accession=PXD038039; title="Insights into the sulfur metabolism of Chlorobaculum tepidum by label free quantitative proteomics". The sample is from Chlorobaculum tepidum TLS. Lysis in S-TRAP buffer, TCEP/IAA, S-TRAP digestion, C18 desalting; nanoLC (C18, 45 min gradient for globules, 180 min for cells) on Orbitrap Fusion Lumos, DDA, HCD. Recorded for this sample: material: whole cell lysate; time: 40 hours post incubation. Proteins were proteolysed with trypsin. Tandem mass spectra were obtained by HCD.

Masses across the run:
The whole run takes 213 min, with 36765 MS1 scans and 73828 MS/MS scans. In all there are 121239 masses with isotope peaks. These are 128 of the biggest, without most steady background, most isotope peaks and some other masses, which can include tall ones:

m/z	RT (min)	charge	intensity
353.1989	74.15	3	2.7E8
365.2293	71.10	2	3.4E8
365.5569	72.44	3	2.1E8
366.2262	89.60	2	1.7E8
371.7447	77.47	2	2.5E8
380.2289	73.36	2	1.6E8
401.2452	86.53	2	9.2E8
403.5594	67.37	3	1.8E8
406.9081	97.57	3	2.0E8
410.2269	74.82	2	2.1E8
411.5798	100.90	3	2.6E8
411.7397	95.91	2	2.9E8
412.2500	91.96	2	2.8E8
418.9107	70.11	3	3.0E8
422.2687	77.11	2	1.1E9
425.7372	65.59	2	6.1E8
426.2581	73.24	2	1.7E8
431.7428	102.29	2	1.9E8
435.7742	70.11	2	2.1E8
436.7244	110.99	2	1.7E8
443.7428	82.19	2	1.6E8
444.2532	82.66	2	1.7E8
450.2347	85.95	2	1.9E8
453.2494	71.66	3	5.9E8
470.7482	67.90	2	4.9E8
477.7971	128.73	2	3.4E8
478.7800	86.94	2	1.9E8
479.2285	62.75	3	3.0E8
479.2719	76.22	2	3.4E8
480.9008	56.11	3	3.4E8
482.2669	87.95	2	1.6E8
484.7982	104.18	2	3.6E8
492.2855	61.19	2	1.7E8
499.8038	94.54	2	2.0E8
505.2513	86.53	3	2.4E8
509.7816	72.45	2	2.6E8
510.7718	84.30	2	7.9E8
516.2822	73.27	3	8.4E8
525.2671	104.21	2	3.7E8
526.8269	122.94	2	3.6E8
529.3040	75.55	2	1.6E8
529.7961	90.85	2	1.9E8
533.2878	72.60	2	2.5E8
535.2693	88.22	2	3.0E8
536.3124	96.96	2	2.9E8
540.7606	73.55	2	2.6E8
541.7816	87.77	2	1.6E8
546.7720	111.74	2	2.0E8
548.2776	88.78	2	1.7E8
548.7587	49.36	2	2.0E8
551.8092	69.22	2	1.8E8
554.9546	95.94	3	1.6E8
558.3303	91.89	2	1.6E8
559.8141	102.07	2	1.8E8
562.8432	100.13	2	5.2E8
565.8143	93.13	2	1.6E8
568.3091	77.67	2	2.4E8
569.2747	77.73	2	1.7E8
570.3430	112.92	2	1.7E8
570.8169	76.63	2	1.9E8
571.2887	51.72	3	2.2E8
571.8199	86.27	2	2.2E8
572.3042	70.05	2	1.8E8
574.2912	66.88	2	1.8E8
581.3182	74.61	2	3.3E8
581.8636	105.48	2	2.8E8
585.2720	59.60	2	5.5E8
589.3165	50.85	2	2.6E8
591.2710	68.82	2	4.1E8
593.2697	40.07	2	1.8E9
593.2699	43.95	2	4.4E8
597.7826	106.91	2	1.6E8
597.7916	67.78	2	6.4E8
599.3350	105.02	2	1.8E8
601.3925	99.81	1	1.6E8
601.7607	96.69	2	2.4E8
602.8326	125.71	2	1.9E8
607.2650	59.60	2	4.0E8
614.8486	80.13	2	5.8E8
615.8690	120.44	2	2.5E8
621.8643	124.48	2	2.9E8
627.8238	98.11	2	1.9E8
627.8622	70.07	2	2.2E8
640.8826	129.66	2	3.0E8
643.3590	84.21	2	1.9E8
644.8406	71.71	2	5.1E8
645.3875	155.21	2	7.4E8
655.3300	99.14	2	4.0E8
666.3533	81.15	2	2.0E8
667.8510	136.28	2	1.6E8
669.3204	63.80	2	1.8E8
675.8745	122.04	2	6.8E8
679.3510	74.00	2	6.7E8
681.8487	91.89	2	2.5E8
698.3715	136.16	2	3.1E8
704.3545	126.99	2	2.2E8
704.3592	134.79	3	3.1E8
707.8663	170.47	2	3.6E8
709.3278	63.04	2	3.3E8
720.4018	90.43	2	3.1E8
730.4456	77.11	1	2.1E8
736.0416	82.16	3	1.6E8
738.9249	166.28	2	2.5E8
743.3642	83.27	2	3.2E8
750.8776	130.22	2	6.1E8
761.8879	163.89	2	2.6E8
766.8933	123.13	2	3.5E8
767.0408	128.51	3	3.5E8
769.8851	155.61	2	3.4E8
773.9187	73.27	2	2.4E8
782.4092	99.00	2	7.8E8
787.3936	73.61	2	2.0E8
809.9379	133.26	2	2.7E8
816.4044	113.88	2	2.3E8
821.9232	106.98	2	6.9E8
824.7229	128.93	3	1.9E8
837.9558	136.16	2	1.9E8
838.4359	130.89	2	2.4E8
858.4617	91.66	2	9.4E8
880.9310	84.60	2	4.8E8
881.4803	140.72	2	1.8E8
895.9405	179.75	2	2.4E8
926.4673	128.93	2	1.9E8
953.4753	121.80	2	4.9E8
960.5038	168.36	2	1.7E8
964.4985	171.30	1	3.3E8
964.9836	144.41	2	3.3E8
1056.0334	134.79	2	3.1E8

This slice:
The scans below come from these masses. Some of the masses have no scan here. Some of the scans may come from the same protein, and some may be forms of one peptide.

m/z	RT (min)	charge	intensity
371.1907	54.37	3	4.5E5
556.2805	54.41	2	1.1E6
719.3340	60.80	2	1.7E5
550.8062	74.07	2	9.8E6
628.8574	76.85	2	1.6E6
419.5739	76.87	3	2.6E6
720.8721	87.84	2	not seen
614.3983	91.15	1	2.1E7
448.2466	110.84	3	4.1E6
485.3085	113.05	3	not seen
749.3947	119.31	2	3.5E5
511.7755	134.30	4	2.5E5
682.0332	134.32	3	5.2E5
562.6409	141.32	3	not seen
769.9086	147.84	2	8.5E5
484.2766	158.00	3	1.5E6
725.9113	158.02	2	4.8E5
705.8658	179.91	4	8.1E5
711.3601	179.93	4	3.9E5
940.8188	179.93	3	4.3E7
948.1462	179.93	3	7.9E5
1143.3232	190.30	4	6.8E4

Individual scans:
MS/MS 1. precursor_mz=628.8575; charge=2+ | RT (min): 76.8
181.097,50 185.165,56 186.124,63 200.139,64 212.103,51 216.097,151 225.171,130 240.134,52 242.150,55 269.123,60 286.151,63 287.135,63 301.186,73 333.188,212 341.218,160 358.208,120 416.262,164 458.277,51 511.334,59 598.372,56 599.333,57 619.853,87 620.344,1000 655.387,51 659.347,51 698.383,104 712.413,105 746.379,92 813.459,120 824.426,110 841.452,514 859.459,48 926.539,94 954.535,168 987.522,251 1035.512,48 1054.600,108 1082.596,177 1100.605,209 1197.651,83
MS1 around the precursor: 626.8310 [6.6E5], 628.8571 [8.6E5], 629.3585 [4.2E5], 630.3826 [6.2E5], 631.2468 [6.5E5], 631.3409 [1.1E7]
First choice: RIGALSGGELQR
Chance of being right: 99%
From: ABC transporter, ATP-binding protein (CT2105, Q8KAQ1)
Labelled peaks:
internal LQ: 242.15
y2-NH3: 286.15
y3: 416.26
b5: 511.33
b6: 598.37
parent-H2O++: 619.85
parent-NH3++: 620.34
b7: 655.39
y6: 659.35
b8: 712.41
y7: 746.38
a9: 813.46
b9-NH3: 824.43
b9: 841.45
y8: 859.46
a10: 926.54
b10: 954.54
y10: 987.52
a11: 1054.60
b11: 1082.60
y11: 1100.61

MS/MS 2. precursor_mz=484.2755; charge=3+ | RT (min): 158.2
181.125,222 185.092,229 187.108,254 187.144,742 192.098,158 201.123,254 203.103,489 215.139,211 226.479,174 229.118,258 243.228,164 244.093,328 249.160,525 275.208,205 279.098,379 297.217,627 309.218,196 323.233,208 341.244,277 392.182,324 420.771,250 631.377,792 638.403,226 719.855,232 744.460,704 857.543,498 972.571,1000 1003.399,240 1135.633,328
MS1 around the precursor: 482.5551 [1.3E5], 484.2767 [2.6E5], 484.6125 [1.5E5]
First choice: TTIYDLLDQLKK
Chance of being right: 99%
From: ABC transporter, ATP-binding protein (CT2105, Q8KAQ1)
Labelled peaks:
b2-H2O: 185.09
internal TI-CO: 187.14
internal DL-CO: 201.12
b2: 203.10
internal TI: 215.14
internal DL: 229.12
internal DQ: 244.09
y2: 275.21
internal YD: 279.10
internal IYD: 392.18
y5: 631.38
y6: 744.46
y7: 857.54
y8: 972.57
y9: 1135.63

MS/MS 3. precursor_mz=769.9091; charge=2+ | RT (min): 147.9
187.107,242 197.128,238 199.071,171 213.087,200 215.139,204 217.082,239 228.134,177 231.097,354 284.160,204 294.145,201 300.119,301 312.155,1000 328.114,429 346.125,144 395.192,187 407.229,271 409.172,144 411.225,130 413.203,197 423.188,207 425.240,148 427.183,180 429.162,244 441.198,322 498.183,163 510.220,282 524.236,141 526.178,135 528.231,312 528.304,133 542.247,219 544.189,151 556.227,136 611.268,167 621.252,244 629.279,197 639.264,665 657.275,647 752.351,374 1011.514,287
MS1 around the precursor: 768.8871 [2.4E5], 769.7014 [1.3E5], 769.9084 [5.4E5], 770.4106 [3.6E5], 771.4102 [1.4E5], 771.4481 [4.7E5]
First choice: SALDKLYGYPVDVV
Chance of being right: 55%
From: ABC transporter, ATP-binding protein (CT2105, Q8KAQ1), if the peptide is right
Labelled peaks:
y5: 528.30
b9: 1011.51

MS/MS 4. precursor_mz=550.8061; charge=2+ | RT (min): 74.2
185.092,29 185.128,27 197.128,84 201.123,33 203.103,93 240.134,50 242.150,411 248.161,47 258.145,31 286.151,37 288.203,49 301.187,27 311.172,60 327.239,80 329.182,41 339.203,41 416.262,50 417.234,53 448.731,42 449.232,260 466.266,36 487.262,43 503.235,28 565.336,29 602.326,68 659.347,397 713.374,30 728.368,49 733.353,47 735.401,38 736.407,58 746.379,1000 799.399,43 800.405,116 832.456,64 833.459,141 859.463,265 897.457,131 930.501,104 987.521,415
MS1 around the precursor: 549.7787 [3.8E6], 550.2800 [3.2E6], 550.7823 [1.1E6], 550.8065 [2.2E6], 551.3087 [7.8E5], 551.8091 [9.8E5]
Compared with scan 1, the neutral mass is about 156.10 Da lighter. The peaks in common include that scan's y3, y6, y7, y8 and y10.
First choice: IGALSGGELQR
Chance of being right: 99%
From: ABC transporter, ATP-binding protein (CT2105, Q8KAQ1)
Labelled peaks:
internal AL: 185.13
internal LS: 201.12
internal LSG-H2O: 240.13
b3: 242.15
internal LSG: 258.15
y2-NH3: 286.15
internal GALS: 329.18
y3: 416.26
y5: 602.33
y6: 659.35
y7-H2O: 728.37
y7: 746.38
y8: 859.46
y9: 930.50
y10: 987.52

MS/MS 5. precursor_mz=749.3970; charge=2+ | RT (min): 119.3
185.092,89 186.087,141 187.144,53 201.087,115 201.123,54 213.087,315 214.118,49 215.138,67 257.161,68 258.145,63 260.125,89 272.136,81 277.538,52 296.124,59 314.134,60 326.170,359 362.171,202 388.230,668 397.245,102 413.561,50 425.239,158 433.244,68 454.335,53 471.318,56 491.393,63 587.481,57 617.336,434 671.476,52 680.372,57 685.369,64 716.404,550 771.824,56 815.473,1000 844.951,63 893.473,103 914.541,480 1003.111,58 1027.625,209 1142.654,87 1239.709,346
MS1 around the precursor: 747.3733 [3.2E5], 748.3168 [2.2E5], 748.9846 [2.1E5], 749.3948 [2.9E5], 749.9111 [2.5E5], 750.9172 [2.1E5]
First choice: unassigned
A peptide near this m/z would explain some peaks: SATPDLVVVGNAISR [z=2] - b3 260.13, y6 617.34, y7 716.40, y8 815.47, y9 914.54, y10 1027.63, y11 1142.65, y12 1239.71

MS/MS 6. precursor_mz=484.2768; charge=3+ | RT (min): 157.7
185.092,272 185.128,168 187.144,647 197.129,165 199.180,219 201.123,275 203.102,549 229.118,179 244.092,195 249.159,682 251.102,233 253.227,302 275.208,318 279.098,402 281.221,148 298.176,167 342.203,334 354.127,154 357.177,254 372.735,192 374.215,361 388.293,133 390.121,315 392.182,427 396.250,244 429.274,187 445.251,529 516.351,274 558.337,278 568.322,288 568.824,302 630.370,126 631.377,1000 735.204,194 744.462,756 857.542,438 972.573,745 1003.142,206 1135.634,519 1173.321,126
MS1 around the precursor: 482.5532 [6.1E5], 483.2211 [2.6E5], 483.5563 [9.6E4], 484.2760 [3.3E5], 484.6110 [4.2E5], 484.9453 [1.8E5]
Same precursor as scan 2. Shared peaks include scan 2's b2, y2, y5, y6, y7, y8 and y9.
First choice: TTIYDLLDQLKK
Chance of being right: 99%
From: ABC transporter, ATP-binding protein (CT2105, Q8KAQ1)
Labelled peaks:
b2-H2O: 185.09
internal DL-CO: 201.12
b2: 203.10
internal DL: 229.12
internal DQ: 244.09
internal YD-CO: 251.10
y2: 275.21
internal YD: 279.10
b3-H2O: 298.18
internal DLL: 342.20
internal LDQ: 357.18
y6++: 372.74
y3: 388.29
internal IYD: 392.18
y7++: 429.27
y4: 516.35
y9++: 568.32
y9++ 13C: 568.82
y5: 631.38
y6: 744.46
y7: 857.54
y8: 972.57
y9: 1135.63

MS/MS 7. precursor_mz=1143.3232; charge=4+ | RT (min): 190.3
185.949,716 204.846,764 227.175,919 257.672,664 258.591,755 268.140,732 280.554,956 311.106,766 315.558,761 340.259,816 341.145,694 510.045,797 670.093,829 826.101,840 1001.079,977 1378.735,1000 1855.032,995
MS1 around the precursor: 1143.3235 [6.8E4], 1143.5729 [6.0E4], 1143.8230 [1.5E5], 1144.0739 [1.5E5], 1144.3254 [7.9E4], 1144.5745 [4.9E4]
First choice: LLILDM[+15.9949]VIDDPENPNFDYLSHYILGAGM[+15.9949]PFSVLGFKEQAR
Chance of being right: 60%
From: Bacteriochlorophyllide d C-20 methyltransferase (bchU, Q8KGE0), if the peptide is right
Labelled peaks:
b2: 227.18
b3: 340.26
y12: 1378.74

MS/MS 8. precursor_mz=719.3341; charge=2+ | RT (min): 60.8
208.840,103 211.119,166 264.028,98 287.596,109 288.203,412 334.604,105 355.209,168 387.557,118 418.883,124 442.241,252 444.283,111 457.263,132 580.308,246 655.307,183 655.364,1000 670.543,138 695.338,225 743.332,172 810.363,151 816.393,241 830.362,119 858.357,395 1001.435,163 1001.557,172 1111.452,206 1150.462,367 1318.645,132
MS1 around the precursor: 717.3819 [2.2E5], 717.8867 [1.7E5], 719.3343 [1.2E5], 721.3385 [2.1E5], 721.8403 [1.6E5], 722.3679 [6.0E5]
First choice: ARVDADDDYEIR
Chance of being right: 99%
From: Uncharacterized protein (CT1217, Q8KD38)
Labelled peaks:
b2-NH3: 211.12
y2: 288.20
b4: 442.24
y4: 580.31
y5: 695.34
b7: 743.33
y6: 810.36
a8: 830.36
b8: 858.36
y9: 1111.45
b10: 1150.46

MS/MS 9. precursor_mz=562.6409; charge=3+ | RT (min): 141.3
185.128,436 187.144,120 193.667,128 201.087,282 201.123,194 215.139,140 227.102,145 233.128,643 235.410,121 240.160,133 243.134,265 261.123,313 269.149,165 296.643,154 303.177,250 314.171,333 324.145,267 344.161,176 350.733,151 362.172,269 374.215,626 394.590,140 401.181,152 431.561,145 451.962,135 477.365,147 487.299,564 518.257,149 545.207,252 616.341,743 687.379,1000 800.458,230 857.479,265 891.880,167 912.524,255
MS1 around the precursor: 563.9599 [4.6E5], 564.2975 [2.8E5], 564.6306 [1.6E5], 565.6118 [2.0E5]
First choice: ALEALETTGLAELAQR
Chance of being right: 99%
From: ABC transporter, ATP-binding protein (CT2105, Q8KAQ1)
Labelled peaks:
b2: 185.13
internal EA: 201.09
internal LE-CO: 215.14
internal LE: 243.13
y2: 303.18
b3: 314.17
y3: 374.22
y4: 487.30
y5: 616.34
y6: 687.38
y7: 800.46
y8: 857.48

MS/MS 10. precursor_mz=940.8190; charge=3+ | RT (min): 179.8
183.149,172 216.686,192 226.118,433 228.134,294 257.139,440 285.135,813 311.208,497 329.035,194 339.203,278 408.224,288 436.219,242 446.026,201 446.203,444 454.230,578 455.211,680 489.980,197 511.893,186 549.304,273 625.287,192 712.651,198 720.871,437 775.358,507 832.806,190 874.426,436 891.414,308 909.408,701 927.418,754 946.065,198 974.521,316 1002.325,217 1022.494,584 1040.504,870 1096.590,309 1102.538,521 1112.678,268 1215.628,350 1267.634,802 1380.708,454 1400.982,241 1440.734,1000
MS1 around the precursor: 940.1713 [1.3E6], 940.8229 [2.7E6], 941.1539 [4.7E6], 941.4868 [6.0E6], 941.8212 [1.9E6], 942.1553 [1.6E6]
First choice: HFPELDSTILNLPGAIDLVNENAAEK
Chance of being right: 90%
From: Bacteriochlorophyllide d C-20 methyltransferase (bchU, Q8KGE0)
Labelled peaks:
internal PGA: 226.12
internal LN: 228.13
a2: 257.14
b2: 285.14
internal LPGA: 339.20
internal PGAID: 454.23
b8-H2O++: 455.21
y14++: 720.87
y7: 775.36
y8: 874.43
b8-H2O: 909.41
b8: 927.42
b9-H2O: 1022.49
b9: 1040.50
y10: 1102.54
y11: 1215.63
b11: 1267.63
b12: 1380.71
y14: 1440.73

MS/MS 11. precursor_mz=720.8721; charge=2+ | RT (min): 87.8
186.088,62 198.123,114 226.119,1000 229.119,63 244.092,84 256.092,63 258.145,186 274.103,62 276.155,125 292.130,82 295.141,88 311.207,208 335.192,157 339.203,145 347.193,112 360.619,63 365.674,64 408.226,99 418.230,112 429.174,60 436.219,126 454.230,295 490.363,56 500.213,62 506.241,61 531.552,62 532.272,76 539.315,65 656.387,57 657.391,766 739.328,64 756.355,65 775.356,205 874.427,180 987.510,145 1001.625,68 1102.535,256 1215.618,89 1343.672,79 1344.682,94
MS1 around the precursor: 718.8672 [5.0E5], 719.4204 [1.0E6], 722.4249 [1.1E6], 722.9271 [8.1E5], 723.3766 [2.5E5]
Relative to scan 10, the neutral mass is about 1379.71 Da lighter. Shared peaks include scan 10's y7, y8, y10 and y11.
First choice: PGAIDLVNENAAEK
Chance of being right: 99%
From: Bacteriochlorophyllide d C-20 methyltransferase (bchU, Q8KGE0)
Labelled peaks:
internal NA: 186.09
a3: 198.12
b3: 226.12
internal ID: 229.12
internal NE: 244.09
y2-H2O: 258.15
y2: 276.16
a4: 311.21
b4: 339.20
y3: 347.19
y4: 418.23
internal NENA: 429.17
b5-H2O: 436.22
b5: 454.23
y5: 532.27
y7: 775.36
y8: 874.43
y9: 987.51
y10: 1102.54
y11: 1215.62
y13: 1343.67
y13 13C: 1344.68

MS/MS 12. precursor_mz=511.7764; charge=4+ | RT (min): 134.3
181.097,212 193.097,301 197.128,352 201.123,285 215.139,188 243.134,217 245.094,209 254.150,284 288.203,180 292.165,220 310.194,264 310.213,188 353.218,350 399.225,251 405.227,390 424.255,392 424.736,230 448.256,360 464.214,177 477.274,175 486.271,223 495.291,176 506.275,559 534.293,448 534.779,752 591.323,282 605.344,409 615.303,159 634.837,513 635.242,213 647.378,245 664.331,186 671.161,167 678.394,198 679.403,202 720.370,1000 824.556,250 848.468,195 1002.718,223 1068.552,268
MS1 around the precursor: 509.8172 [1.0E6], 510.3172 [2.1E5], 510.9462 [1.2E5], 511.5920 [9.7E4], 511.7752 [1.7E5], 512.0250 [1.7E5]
First choice: YKEILESLGYKDVTMVR
Chance of being right: 99%
From: Bacteriochlorophyllide d C-20 methyltransferase (bchU, Q8KGE0)
Labelled peaks:
internal SL: 201.12
internal EI-CO: 215.14
internal EI: 243.13
b2: 292.17
y3: 405.23
y7++: 424.74
internal GYKD: 464.21
y4: 506.28
b4: 534.29
y9++: 534.78
y10++: 591.32
y5: 605.34
y11++: 634.84
b5: 647.38
y6: 720.37
y7: 848.47
y9: 1068.55

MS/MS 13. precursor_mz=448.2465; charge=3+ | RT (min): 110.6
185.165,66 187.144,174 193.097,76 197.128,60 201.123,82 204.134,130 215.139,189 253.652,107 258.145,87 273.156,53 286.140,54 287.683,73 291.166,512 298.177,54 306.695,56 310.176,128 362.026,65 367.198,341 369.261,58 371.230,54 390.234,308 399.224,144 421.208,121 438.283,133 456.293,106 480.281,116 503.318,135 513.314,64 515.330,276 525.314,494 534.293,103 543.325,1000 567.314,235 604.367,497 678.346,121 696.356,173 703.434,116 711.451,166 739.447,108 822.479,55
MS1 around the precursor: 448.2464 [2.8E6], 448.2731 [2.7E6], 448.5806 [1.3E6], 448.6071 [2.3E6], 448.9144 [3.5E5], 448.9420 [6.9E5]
First choice: YKEILESLGYK
Chance of being right: 99%
From: Bacteriochlorophyllide d C-20 methyltransferase (bchU, Q8KGE0)
Labelled peaks:
y2: 310.18
y3: 367.20
b3: 421.21
y4: 480.28
b4: 534.29
y5: 567.31
y6-H2O: 678.35
y6: 696.36
Probable co-eluting peptide: RLVSSPVTLVSGK [z=3] - y2 204.13, y3 291.17, b3 369.26, y4 390.23, b4 456.29, y5 503.32, b5 543.33, y6 604.37, y7 703.43, b7 739.45

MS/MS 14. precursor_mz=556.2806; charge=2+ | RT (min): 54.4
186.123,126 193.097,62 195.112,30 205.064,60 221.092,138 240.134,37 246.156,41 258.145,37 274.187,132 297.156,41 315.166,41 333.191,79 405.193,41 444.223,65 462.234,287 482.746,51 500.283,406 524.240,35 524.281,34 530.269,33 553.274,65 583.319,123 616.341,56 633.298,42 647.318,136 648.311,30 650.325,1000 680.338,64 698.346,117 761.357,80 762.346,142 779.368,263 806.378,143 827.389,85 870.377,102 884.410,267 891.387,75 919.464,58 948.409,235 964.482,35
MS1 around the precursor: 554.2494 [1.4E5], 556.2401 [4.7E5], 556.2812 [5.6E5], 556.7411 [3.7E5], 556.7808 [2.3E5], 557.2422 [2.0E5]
First choice: FGKEPGYASR
Chance of being right: 99%
From: ABC transporter, ATP-binding protein (CT2105, Q8KAQ1)
Labelled peaks:
internal GK: 186.12
internal GY-CO: 193.10
internal GY: 221.09
internal KE-H2O: 240.13
internal KE: 258.15
internal GKE-H2O: 297.16
internal GKE: 315.17
b3: 333.19
b4-H2O: 444.22
b4: 462.23
y9++: 482.75
y5: 553.27
y6-NH3: 633.30
y6: 650.33
b7-H2O: 761.36
b7-NH3: 762.35
b7: 779.37
y9: 964.48

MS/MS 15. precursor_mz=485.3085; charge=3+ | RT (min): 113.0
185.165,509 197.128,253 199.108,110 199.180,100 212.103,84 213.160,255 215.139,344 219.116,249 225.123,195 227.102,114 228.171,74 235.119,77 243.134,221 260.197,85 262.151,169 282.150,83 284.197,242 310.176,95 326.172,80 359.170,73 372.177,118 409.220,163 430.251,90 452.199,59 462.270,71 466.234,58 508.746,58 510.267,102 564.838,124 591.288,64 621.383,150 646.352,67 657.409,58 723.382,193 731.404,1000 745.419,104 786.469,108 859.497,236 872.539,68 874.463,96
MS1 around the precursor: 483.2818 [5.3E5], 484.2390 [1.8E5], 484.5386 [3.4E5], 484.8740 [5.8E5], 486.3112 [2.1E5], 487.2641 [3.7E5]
First choice: VILGLVKPTTGTVR
Chance of being right: 90%
From: ABC transporter, ATP-binding protein (CT2105, Q8KAQ1)
Labelled peaks:
a2: 185.17
b2: 213.16
internal ILG: 284.20
y8++: 430.25
y11++: 564.84
y12++: 621.38
y7: 731.40
y8: 859.50

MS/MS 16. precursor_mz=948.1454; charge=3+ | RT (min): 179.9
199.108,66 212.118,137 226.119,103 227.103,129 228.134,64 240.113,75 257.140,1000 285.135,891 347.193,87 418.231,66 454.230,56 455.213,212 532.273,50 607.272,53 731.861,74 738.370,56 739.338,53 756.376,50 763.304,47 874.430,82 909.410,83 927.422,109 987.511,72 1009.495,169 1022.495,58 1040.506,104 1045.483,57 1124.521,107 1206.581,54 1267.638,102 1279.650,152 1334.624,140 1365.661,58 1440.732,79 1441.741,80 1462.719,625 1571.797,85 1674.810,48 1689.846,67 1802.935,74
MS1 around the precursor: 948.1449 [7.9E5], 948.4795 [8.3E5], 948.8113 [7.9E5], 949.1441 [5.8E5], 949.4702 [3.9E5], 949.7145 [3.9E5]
Relative to scan 10, the neutral mass is about 21.98 Da heavier. Shared peaks include that scan's b2, b8, b9, b11 and y8. Shifted by that mass, divided by the ion's charge: scan 10's y10 to 1124.52, y14 to 1462.72, y14++ to 731.86.
First choice: HFPELDSTILNLPGAIDLVNENAAEK plus a sodium ion in place of a proton (+21.982 Da), site not determined
Chance of being right: 90%
From: Bacteriochlorophyllide d C-20 methyltransferase (bchU, Q8KGE0)
Labelled peaks:
internal PE-CO: 199.11
internal PGA: 226.12
internal PE: 227.10
internal LN: 228.13
a2: 257.14
b2: 285.14
y3: 347.19
y4: 418.23
b8-H2O++: 455.21
y5: 532.27
y14++: 731.86
b6: 739.34
y8: 874.43
b8-H2O: 909.41
b8: 927.42
y9: 987.51
b9-H2O: 1022.50
b9: 1040.51
y10: 1124.52
b11: 1267.64
y24++: 1279.65
y13: 1365.66
y14: 1462.72
y16: 1689.85
y17: 1802.94

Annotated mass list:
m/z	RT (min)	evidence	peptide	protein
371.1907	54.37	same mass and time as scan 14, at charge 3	FGKEPGYASR	ABC transporter, ATP-binding protein (Q8KAQ1)
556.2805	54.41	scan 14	FGKEPGYASR	ABC transporter, ATP-binding protein (Q8KAQ1)
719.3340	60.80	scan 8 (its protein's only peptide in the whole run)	ARVDADDDYEIR	Uncharacterized protein (Q8KD38) (rests on one peptide)
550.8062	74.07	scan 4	IGALSGGELQR	ABC transporter, ATP-binding protein (Q8KAQ1)
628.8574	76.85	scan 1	RIGALSGGELQR	ABC transporter, ATP-binding protein (Q8KAQ1)
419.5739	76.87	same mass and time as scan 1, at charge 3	RIGALSGGELQR	ABC transporter, ATP-binding protein (Q8KAQ1)
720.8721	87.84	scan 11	PGAIDLVNENAAEK	bchU
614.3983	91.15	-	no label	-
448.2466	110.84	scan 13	YKEILESLGYK	bchU
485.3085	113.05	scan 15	VILGLVKPTTGTVR	ABC transporter, ATP-binding protein (Q8KAQ1)
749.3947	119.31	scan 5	no label	-
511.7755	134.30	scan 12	YKEILESLGYKDVTMVR	bchU
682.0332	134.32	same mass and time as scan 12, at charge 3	YKEILESLGYKDVTMVR	bchU
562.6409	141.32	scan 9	ALEALETTGLAELAQR	ABC transporter, ATP-binding protein (Q8KAQ1)
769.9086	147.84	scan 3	SALDKLYGYPVDVV (uncertain)	ABC transporter, ATP-binding protein (Q8KAQ1), if the peptide is right
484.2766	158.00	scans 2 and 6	TTIYDLLDQLKK	ABC transporter, ATP-binding protein (Q8KAQ1)
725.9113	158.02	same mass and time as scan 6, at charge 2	TTIYDLLDQLKK	ABC transporter, ATP-binding protein (Q8KAQ1)
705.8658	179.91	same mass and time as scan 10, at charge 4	HFPELDSTILNLPGAIDLVNENAAEK	bchU
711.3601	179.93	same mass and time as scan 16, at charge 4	HFPELDSTILNLPGAIDLVNENAAEK with a sodium ion in place of a proton (+21.982 Da) (unlocalised)	bchU
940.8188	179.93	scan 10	HFPELDSTILNLPGAIDLVNENAAEK	bchU
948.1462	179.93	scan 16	HFPELDSTILNLPGAIDLVNENAAEK and a sodium ion in place of a proton (+21.982 Da), position not fixed by the fragments	bchU
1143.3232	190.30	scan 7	LLILDM[+15.9949]VIDDPENPNFDYLSHYILGAGM[+15.9949]PFSVLGFKEQAR (uncertain)	bchU, if the peptide is right

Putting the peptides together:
- Scans 1, 2, 4, 6, 9, 14 and 15: 6 peptides of ABC transporter, ATP-binding protein (CT2105, Q8KAQ1). These scans cover residues 50-63, 65-74, 119-146 and 175-186 of its 256 residues. Scan 3 may belong here too.
- Scans 10, 11, 12, 13 and 16: 4 peptides of Bacteriochlorophyllide d C-20 methyltransferase (bchU, Q8KGE0). These scans cover residues 190-215 and 310-326 of its 338 residues. Scan 7 may belong here too.